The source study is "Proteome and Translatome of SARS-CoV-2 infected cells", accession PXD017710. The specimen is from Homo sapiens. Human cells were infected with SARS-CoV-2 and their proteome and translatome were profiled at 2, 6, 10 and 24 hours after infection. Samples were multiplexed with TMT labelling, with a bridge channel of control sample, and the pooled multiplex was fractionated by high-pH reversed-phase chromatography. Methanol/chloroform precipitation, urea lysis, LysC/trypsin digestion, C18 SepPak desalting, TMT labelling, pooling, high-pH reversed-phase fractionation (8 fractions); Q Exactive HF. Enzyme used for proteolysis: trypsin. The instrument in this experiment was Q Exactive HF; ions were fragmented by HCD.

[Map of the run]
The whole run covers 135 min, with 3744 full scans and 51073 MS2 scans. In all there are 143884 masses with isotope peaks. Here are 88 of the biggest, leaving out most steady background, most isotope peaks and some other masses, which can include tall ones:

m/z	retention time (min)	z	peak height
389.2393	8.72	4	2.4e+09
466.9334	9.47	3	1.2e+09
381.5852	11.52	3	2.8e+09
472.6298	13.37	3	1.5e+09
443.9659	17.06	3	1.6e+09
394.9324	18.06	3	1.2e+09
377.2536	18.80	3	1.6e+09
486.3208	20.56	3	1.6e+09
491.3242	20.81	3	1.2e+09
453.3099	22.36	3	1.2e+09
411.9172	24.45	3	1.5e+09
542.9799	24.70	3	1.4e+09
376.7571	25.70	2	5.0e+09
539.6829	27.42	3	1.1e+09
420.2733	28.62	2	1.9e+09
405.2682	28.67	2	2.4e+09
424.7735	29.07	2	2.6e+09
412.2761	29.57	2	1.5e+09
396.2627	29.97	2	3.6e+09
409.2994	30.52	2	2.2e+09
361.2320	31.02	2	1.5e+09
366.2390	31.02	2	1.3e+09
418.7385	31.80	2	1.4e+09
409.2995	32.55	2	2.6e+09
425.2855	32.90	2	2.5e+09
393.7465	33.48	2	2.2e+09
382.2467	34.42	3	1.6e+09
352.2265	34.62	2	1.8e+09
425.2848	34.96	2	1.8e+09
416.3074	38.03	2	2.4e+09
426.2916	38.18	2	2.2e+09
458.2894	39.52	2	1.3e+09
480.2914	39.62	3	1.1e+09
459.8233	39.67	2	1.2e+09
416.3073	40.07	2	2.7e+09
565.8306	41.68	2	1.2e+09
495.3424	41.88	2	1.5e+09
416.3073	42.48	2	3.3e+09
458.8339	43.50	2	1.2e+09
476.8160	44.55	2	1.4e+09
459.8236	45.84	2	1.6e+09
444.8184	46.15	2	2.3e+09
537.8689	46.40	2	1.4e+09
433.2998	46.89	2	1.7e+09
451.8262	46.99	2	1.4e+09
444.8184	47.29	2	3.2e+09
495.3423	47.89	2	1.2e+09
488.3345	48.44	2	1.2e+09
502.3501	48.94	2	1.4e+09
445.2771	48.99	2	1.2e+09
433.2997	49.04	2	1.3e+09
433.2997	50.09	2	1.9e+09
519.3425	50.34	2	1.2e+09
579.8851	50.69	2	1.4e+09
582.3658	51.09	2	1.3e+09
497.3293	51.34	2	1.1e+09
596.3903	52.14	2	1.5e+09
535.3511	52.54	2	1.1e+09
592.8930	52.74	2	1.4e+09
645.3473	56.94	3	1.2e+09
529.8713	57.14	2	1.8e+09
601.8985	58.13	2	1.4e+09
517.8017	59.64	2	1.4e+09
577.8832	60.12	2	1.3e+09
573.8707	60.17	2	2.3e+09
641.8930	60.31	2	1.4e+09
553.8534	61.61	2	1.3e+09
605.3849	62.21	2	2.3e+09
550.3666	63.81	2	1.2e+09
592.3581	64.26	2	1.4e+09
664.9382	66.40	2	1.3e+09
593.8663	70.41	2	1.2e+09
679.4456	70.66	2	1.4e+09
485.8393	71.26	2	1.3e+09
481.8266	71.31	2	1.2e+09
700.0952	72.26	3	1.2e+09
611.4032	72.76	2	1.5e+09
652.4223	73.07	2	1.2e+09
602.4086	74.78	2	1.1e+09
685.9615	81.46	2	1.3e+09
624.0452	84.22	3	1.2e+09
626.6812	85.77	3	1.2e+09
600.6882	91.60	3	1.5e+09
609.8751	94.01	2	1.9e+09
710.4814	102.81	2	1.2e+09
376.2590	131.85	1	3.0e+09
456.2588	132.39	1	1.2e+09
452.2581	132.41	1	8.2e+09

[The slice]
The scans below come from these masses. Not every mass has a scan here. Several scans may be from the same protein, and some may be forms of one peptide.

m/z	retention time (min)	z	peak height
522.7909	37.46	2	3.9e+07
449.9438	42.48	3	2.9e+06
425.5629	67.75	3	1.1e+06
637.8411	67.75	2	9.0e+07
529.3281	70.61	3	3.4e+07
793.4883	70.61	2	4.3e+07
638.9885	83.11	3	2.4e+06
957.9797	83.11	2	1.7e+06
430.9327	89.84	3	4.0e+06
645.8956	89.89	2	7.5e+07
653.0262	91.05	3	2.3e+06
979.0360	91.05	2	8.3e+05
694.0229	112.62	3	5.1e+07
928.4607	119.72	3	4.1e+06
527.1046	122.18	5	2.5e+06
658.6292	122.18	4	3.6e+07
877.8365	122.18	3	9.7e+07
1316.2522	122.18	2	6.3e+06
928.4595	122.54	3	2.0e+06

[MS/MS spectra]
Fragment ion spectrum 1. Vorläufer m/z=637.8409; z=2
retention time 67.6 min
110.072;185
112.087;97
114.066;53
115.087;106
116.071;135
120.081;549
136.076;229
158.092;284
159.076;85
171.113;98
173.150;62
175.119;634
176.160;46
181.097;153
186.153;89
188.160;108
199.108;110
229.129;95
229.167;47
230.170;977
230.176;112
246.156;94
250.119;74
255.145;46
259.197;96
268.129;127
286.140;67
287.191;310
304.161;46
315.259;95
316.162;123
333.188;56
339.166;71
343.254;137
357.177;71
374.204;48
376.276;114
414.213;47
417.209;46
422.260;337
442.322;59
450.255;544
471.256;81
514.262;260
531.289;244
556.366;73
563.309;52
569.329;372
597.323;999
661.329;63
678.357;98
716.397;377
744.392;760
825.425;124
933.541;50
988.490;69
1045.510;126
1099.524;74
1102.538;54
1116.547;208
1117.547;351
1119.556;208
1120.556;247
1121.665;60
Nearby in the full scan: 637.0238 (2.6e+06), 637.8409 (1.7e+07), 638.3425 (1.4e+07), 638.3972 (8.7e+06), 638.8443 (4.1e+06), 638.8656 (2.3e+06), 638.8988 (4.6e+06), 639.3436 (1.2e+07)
Peak labels: y(1) +R = 175.119, y(2) +A = 246.156, y(3) +S = 333.188, y(5) +PT = 531.289, y(6) +F = 678.357, y(7) +F = 825.425, y(8) +Y = 988.490, b(1) +[TMT6plex]-G = 287.191, b(2) +Y = 450.255, b(3) +F = 597.323, b(4) +F = 744.392, y(1)-NH3 = 158.092, y(2)-NH3 = 229.129, y(3)-NH3 = 316.162, y(4)-NH3 = 417.209, y(5)-NH3 = 514.262, y(6)-NH3 = 661.329, a(1) = 259.197, a(2) = 422.260, a(3) = 569.329, a(4) = 716.397, SA internal = 159.076, PT-CO internal = 171.113, PT-H2O internal = 181.097, PT internal = 199.108, PTS-H2O internal = 268.129, PTS internal = 286.140, PTSA internal = 357.177, imm. R-NH3 = 112.087, imm. F = 120.081, imm. Y = 136.076, tag ion = 230.170
Possible peptides:
1) [TMT6plex]-GYFFPTSAR, probability 99%

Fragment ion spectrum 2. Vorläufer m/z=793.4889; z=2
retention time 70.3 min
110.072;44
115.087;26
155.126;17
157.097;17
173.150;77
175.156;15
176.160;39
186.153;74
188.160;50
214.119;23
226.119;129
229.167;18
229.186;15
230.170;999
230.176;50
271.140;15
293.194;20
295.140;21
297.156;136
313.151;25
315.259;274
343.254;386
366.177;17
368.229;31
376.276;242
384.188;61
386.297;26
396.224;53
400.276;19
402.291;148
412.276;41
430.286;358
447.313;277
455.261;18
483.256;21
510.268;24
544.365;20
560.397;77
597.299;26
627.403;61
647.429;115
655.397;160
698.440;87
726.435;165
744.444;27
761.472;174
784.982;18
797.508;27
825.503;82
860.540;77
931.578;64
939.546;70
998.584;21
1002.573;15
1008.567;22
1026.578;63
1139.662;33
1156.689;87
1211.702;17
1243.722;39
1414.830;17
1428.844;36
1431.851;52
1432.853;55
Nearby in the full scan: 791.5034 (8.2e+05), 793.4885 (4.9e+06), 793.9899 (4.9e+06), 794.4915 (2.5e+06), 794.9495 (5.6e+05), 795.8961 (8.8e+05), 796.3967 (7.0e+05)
Peak labels: y(1) +K[TMT6plex] = 376.276, y(2) +A = 447.313, y(3) +I = 560.397, y(4) +S = 647.429, y(5) +N = 761.472, y(6) +V = 860.540, y(7) +A = 931.578, y(9) +PQ = 1156.689, y(10) +S = 1243.722, b(1) +[TMT6plex]-L = 343.254, b(2) +S = 430.286, b(4) +PQ = 655.397, b(5) +A = 726.435, b(6) +V = 825.503, b(7) +N = 939.546, b(8) +S = 1026.578, b(9) +I = 1139.662, y(5)-NH3 = 744.444, b(2)-H2O = 412.276, b(8)-H2O = 1008.567, a(1) = 315.259, a(2) = 402.291, a(4) = 627.403, a(5) = 698.440, a(6) = 797.508, a(8) = 998.584, p-NH3++ = 784.982, VN internal = 214.119, PQ internal = 226.119, SPQ-H2O internal = 295.140, PQA internal = 297.156, SPQ internal = 313.151, SPQA internal = 384.188, PQAV internal = 396.224, PQAVN internal = 510.268, PQAVNS internal = 597.299, tag ion = 230.170
Possible peptides:
1) [TMT6plex]-LSPQAVNSIAK[TMT6plex], probability 99%

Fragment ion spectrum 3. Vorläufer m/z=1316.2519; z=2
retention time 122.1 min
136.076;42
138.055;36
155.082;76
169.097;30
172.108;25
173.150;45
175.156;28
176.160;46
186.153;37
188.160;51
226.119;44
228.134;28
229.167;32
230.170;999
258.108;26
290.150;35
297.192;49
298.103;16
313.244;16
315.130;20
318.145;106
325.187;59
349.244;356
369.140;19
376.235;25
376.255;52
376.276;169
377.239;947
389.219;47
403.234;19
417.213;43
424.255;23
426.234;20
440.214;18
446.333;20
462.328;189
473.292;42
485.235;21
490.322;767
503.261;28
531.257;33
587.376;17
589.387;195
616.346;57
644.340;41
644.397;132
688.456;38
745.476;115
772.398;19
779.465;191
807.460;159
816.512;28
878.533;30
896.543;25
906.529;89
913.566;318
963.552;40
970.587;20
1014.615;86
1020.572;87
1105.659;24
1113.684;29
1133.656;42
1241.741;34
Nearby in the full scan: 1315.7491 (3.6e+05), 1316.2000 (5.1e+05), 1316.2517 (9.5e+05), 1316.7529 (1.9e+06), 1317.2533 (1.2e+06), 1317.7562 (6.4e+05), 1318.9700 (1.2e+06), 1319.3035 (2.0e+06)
Peak labels: y(1) +K[TMT6plex] = 376.276, y(3) +VN = 589.387, y(4) +V = 688.456, y(5) +G = 745.476, y(6) +A = 816.512, y(7) +P = 913.566, y(8) +T = 1014.615, y(9) +V = 1113.684, y(11) +GA = 1241.741, b(1) +[TMT6plex]-F = 377.239, b(2) +L = 490.322, b(3) +P = 587.376, b(4) +G = 644.397, b(5) +Y = 807.460, b(6) +V = 906.529, b(7) +G = 963.552, b(8) +G = 1020.572, b(9) +I = 1133.656, y(2)-NH3 = 473.292, y(7)-NH3 = 896.543, a(1) = 349.244, a(2) = 462.328, a(5) = 779.465, a(6) = 878.533, a(9) = 1105.659, PG internal = 155.082, PA internal = 169.097, PAG internal = 226.119, GGI internal = 228.134, QE internal = 258.108, QEG internal = 315.130, PGY internal = 318.145, PAGV internal = 325.187, PGYV internal = 417.213, PAGVV internal = 424.255, PGYVGG internal = 531.257, imm. Y = 136.076, tag ion = 230.170
Possible peptides:
1) [TMT6plex]-FLPGYVGGIQEGAVTPAGVVNK[TMT6plex], probability 99%

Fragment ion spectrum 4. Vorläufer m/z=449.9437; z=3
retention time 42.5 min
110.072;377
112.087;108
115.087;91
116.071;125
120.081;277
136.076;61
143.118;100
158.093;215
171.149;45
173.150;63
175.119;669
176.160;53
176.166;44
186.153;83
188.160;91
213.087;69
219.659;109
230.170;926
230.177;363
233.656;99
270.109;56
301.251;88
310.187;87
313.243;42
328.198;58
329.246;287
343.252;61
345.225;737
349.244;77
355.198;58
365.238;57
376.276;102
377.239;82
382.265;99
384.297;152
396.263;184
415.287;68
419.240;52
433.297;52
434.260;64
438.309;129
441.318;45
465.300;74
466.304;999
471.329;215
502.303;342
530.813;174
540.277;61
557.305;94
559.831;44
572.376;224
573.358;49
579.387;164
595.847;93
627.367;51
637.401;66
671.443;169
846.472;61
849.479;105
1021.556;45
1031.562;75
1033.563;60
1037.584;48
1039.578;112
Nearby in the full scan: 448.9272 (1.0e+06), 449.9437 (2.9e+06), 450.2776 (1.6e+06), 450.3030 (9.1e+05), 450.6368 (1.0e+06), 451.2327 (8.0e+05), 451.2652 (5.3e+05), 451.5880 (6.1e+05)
Peak labels: y(1) +R = 175.119, y(3) +GL = 345.225, y(5) +PD = 557.305, b(1) +[TMT6plex]-F = 377.239, b(2) +G = 434.260, b(3)++ +K[TMT6plex] = 396.263, b(5)++ +PD = 502.303, b(6)++ +G = 530.813, y(1)-NH3 = 158.093, y(3)-NH3 = 328.198, y(5)-NH3 = 540.277, a(1) = 349.244, PDG internal = 270.109, GK[TMT6plex]PD internal = 627.367, imm. R-NH3 = 112.087, imm. F = 120.081, tag ion = 230.170
Possible peptides:
1) [TMT6plex]-FGK[TMT6plex]PDGLR, probability 99%

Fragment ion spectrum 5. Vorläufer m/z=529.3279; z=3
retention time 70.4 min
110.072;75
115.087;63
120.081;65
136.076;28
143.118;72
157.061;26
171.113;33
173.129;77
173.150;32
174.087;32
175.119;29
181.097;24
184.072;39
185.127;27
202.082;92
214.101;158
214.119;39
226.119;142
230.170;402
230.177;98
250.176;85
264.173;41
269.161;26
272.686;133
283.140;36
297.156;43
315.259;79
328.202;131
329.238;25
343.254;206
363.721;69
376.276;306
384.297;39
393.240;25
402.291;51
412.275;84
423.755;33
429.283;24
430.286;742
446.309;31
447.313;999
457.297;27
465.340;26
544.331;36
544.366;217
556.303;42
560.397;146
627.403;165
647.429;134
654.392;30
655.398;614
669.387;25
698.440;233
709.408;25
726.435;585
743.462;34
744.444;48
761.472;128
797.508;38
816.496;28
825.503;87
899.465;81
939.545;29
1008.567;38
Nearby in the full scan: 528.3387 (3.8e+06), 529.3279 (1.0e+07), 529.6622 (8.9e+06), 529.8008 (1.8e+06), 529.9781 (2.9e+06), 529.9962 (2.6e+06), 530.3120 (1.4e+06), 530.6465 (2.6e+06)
Same neutral mass as scan 2, in a different charge state and at about the same time. The peaks in common include that scan's b(5), b(6), b(7), y(1), y(2), y(3), y(4) and y(5).
Peak labels: y(1) +K[TMT6plex] = 376.276, y(2) +A = 447.313, y(3) +I = 560.397, y(4) +S = 647.429, y(5) +N = 761.472, b(1) +[TMT6plex]-L = 343.254, b(2) +S = 430.286, b(4) +PQ = 655.398, b(5) +A = 726.435, b(6) +V = 825.503, b(7) +N = 939.545, y(5)-H2O = 743.462, y(5)-NH3 = 744.444, b(2)-H2O = 412.275, b(5)-NH3 = 709.408, b(8)-H2O = 1008.567, a(1) = 315.259, a(2) = 402.291, a(4) = 627.403, a(5) = 698.440, a(6) = 797.508, AV-CO internal = 143.118, AV internal = 171.113, NS-CO internal = 174.087, NS-H2O internal = 184.072, IA internal = 185.127, NS internal = 202.082, VN internal = 214.119, PQ internal = 226.119, PQA internal = 297.156, tag ion = 230.170
Possible peptides:
1) [TMT6plex]-LSPQAVNSIAK[TMT6plex], probability 99%

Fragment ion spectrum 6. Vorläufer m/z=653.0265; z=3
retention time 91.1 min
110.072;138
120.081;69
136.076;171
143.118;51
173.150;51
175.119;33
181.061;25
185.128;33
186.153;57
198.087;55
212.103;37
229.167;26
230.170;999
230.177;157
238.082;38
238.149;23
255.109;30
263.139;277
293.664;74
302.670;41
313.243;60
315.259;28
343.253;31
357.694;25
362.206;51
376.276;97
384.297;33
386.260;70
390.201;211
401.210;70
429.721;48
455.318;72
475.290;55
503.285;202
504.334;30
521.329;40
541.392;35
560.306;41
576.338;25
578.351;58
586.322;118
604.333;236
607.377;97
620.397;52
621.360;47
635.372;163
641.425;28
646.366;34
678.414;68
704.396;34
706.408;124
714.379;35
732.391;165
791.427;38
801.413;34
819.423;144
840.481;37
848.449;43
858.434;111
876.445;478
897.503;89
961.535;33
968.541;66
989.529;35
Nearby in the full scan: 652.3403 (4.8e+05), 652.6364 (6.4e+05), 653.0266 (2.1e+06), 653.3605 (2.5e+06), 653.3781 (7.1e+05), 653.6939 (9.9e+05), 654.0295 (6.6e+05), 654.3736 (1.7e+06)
Peak labels: y(2) +PF = 263.139, y(3) +K[TMT6plex] = 620.397, y(5) +GY = 840.481, y(6) +G = 897.503, y(7) +A = 968.541, b(1) +[TMT6plex]-C[Carbamidomethyl] = 390.201, b(2) +L = 503.285, b(3) +T = 604.333, b(4) +Q = 732.391, b(5) +S = 819.423, b(6) +G = 876.445, b(7) +I = 989.529, b(3)-H2O = 586.322, b(4)-H2O = 714.379, b(5)-H2O = 801.413, b(6)-H2O = 858.434, a(1) = 362.206, a(2) = 475.290, a(3) = 576.338, a(4) = 704.396, a(5) = 791.427, a(6) = 848.449, a(7) = 961.535, IA internal = 185.128, K[TMT6plex]P internal = 455.318, YK[TMT6plex] internal = 521.329, GYK[TMT6plex] internal = 578.351, GGYK[TMT6plex] internal = 635.372, imm. F = 120.081, imm. Y = 136.076, tag ion = 230.170
Possible peptides:
1) [TMT6plex]-C[Carbamidomethyl]LTQSGIAGGYK[TMT6plex]PF, probability 99%

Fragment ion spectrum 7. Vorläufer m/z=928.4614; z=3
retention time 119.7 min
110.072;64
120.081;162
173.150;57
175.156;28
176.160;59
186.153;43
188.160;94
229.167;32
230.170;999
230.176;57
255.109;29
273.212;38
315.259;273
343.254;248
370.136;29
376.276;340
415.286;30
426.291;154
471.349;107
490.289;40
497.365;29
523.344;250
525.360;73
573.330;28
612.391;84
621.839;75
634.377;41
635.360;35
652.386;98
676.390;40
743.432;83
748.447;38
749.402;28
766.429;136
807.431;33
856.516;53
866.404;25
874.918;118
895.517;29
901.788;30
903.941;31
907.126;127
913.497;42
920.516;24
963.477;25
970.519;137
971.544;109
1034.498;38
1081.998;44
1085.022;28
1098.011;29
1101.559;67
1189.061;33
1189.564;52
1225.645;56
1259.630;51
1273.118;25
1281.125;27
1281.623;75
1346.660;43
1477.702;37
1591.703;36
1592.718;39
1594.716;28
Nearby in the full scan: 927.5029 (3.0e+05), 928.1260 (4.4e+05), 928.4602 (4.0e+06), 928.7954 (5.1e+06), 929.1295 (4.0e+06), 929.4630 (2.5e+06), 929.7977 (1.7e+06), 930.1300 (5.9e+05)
Peak labels: y(1) +K[TMT6plex] = 376.276, y(2) +F = 523.344, y(3) +E = 652.386, y(4) +N = 766.429, y(5) +F = 913.497, y(6) +G = 970.519, y(7) +M = 1101.559, y(9) +GT = 1259.630, y(10) +S = 1346.660, y(11) +M = 1477.702, y(12) +D = 1592.718, y(13)++ +R = 874.918, y(17)++ = 1098.011, b(1) +[TMT6plex]-L = 343.254, b(2) +M[Oxidation] = 490.289, b(4) +VS = 676.390, b(5) +M = 807.431, b(6) +L = 920.516, y(3)-H2O = 634.377, y(3)-NH3 = 635.360, y(4)-NH3 = 749.402, y(13)-NH3++ = 866.404, b(2)-CH4SO = 426.291, b(3)-CH4SO = 525.360, b(4)-CH4SO = 612.391, b(5)-CH4SO = 743.432, b(6)-CH4SO = 856.516, b(7)-CH4SO = 971.544, a(1) = 315.259, p-CH4SO+++ = 907.126, imm. F = 120.081, tag ion = 230.170
Possible peptides:
1) [TMT6plex]-LM[Oxidation]VSMLDRDMSGTMGFNEFK[TMT6plex], probability 99%

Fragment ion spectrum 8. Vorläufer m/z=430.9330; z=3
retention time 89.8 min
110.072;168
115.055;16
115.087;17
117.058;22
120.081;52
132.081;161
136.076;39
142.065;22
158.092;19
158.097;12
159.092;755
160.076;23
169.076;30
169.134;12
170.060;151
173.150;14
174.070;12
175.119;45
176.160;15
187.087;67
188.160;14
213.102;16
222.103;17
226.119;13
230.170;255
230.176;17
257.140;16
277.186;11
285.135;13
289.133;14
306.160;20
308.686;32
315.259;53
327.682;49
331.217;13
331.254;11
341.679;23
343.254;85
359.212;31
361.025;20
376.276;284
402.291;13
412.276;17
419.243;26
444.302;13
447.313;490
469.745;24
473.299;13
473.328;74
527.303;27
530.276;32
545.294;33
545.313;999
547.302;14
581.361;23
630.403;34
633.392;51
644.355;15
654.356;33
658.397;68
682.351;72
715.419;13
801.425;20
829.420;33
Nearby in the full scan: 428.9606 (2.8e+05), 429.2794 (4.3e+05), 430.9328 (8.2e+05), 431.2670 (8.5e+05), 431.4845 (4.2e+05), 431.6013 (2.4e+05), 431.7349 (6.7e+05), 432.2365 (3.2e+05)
Peak labels: y(1) +K[TMT6plex] = 376.276, y(2) +A = 447.313, y(3) +W = 633.392, b(1) +[TMT6plex]-L = 343.254, b(3) +SD = 545.313, b(4) +I = 658.397, y(3)-NH3++ = 308.686, b(2)-H2O = 412.276, b(3)-H2O = 527.303, a(1) = 315.259, a(2) = 402.291, a(4) = 630.403, imm. W = 159.092, tag ion = 230.170
Possible peptides:
1) [TMT6plex]-LSDIWAK[TMT6plex], probability 95%

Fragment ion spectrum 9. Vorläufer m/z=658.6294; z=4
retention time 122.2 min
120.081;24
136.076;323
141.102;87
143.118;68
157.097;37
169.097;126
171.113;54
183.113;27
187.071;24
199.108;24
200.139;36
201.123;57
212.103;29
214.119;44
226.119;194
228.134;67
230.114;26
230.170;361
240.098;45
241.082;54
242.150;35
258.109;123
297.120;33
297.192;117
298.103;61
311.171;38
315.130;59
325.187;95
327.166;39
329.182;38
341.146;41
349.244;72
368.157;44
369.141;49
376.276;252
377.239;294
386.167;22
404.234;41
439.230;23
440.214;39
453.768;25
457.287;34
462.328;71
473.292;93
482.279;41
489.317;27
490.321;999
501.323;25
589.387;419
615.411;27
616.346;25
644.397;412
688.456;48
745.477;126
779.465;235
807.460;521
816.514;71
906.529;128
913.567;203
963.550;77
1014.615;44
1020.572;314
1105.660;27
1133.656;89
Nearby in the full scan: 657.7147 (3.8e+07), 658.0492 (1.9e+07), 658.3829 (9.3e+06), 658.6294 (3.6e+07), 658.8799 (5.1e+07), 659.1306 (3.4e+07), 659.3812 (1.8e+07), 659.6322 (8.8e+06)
Same neutral mass as scan 3, at another charge and at about the same time. Shared peaks include scan 3's b(9), y(1), y(3), y(4), y(5), y(6), y(7) and y(8).
Peak labels: y(1) +K[TMT6plex] = 376.276, y(3) +VN = 589.387, y(4) +V = 688.456, y(5) +G = 745.477, y(6) +A = 816.514, y(7) +P = 913.567, y(7)++ = 457.287, y(8) +T = 1014.615, b(1) +[TMT6plex]-F = 377.239, b(2) +L = 490.321, b(4) +PG = 644.397, b(5) +Y = 807.460, b(6) +V = 906.529, b(7) +G = 963.550, b(8) +G = 1020.572, b(9) +I = 1133.656, y(2)-NH3 = 473.292, a(1) = 349.244, a(2) = 462.328, a(5) = 779.465, a(9) = 1105.660, PA-CO internal = 141.102, GI-CO internal = 143.118, VG internal = 157.097, PA internal = 169.097, GI internal = 171.113, VT-H2O internal = 183.113, EG internal = 187.071, TP internal = 199.108, VT internal = 201.123, VN internal = 214.119, PAG internal = 226.119, GGI internal = 228.134, QE-CO internal = 230.114, QE-H2O internal = 240.098, IQ internal = 242.150, QE internal = 258.109, QEG-H2O internal = 297.120, QEG internal = 315.130, PAGV internal = 325.187, TPAG internal = 327.166, GAVT internal = 329.182, QEGA internal = 386.167, imm. F = 120.081, imm. Y = 136.076, tag ion = 230.170
Possible peptides:
1) [TMT6plex]-FLPGYVGGIQEGAVTPAGVVNK[TMT6plex], probability 99%

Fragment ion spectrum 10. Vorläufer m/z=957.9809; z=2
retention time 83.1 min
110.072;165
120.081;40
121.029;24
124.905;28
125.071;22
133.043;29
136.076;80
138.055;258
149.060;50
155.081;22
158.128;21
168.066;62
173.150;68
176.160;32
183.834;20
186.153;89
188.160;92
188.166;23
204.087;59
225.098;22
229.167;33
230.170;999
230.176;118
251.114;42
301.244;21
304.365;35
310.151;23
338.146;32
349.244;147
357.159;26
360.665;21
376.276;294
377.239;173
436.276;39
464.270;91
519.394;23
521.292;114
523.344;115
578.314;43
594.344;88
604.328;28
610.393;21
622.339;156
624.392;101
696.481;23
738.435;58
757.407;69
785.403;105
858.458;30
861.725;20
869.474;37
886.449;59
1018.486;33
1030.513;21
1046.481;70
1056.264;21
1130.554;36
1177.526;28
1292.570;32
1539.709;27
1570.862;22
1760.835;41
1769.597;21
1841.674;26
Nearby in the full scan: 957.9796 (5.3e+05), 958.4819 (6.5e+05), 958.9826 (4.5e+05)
Peak labels: y(1) +K[TMT6plex] = 376.276, y(2) +F = 523.344, y(3) +T = 624.392, y(4) +N = 738.435, y(5) +M = 869.474, y(7) +TC[Carbamidomethyl] = 1130.554, b(1) +[TMT6plex]-F = 377.239, b(2) +S = 464.270, b(3) +G = 521.292, b(4) +T = 622.339, b(5) +Y = 785.403, b(6) +T = 886.449, b(7) +C[Carbamidomethyl] = 1046.481, b(8) +M = 1177.526, b(4)-H2O = 604.328, a(1) = 349.244, a(2) = 436.276, a(4) = 594.344, a(5) = 757.407, a(6) = 858.458, a(7) = 1018.486, imm. F = 120.081, imm. C(cam) = 133.043, imm. Y = 136.076, tag ion = 230.170
Possible peptides:
1) [TMT6plex]-FSGTYTC[Carbamidomethyl]MNTFK[TMT6plex], probability 99%

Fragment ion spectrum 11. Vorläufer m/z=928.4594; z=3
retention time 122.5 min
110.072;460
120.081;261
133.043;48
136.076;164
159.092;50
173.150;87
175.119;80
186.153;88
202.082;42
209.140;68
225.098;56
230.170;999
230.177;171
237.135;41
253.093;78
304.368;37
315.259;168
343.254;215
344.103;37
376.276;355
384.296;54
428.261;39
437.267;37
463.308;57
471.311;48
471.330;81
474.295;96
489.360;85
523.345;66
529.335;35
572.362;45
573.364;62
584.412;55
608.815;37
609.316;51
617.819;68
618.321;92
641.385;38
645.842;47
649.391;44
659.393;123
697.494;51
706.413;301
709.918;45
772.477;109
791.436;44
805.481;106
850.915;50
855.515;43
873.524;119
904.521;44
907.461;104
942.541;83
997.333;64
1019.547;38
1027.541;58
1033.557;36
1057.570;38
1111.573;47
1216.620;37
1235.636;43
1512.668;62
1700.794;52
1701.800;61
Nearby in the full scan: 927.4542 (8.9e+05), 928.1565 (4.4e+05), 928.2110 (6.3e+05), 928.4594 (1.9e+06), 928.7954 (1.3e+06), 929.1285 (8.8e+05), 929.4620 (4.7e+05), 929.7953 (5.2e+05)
The same precursor as scan 7, but 3 min later. A modification may sit on another residue here, which would move the fragments between the two sites. The peaks in common include scan 7's b(1), y(1) and y(2).
Peak labels: y(1) +K[TMT6plex] = 376.276, y(2) +F = 523.345, b(1) +[TMT6plex]-L = 343.254, b(2) +M = 474.295, b(3) +V = 573.364, b(5) +SM = 791.436, b(6) +L = 904.521, b(7) +D = 1019.547, b(9)++ +RD = 645.842, a(1) = 315.259, imm. F = 120.081, tag ion = 230.170
Possible peptides:
1) [TMT6plex]-LMVSMLDRDMSGTM[Oxidation]GFNEFK[TMT6plex], probability 55%
2) [TMT6plex]-LMVSMLDRDM[Oxidation]SGTMGFNEFK[TMT6plex], probability 35%
The fragments leave the site open.

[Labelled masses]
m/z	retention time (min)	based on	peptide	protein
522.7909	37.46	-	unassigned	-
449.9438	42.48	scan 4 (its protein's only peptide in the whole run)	[TMT6plex]-FGK[TMT6plex]PDGLR	ZDHHC5 (rests on one peptide)
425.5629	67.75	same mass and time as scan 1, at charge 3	[TMT6plex]-GYFFPTSAR	DHCR7
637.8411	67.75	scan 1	[TMT6plex]-GYFFPTSAR	DHCR7
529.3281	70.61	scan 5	[TMT6plex]-LSPQAVNSIAK[TMT6plex]	SRI
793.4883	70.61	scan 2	[TMT6plex]-LSPQAVNSIAK[TMT6plex]	SRI
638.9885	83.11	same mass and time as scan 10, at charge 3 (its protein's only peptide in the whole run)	[TMT6plex]-FSGTYTC[Carbamidomethyl]MNTFK[TMT6plex]	DHRS3 (rests on one peptide)
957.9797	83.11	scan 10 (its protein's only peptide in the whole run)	[TMT6plex]-FSGTYTC[Carbamidomethyl]MNTFK[TMT6plex]	DHRS3 (rests on one peptide)
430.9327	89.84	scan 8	[TMT6plex]-LSDIWAK[TMT6plex]	DHCR7
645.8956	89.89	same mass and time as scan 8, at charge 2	[TMT6plex]-LSDIWAK[TMT6plex]	DHCR7
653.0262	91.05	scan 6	[TMT6plex]-C[Carbamidomethyl]LTQSGIAGGYK[TMT6plex]PF	SRI
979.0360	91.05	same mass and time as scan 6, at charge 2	[TMT6plex]-C[Carbamidomethyl]LTQSGIAGGYK[TMT6plex]PF	SRI
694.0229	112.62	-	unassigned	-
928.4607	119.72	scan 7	[TMT6plex]-LM[Oxidation]VSMLDRDMSGTMGFNEFK[TMT6plex]	SRI
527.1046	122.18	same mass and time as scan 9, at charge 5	[TMT6plex]-FLPGYVGGIQEGAVTPAGVVNK[TMT6plex]	DHCR7
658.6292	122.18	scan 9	[TMT6plex]-FLPGYVGGIQEGAVTPAGVVNK[TMT6plex]	DHCR7
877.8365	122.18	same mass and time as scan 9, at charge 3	[TMT6plex]-FLPGYVGGIQEGAVTPAGVVNK[TMT6plex]	DHCR7
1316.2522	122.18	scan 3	[TMT6plex]-FLPGYVGGIQEGAVTPAGVVNK[TMT6plex]	DHCR7
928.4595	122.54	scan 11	[TMT6plex]-LMVSMLDRDMSGTM[Oxidation]GFNEFK[TMT6plex] (site uncertain)	SRI

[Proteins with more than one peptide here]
- Scans 1, 3, 8 and 9: 3 peptides of 7-dehydrocholesterol reductase (DHCR7, Q9UBM7). These scans cover residues 82-88, 121-142 and 199-207 of its 475 residues.
- Scans 2, 5, 6, 7 and 11: 3 peptides of Sorcin (SRI, P30626). These scans cover residues 57-70, 77-96 and 136-146 of its 198 residues.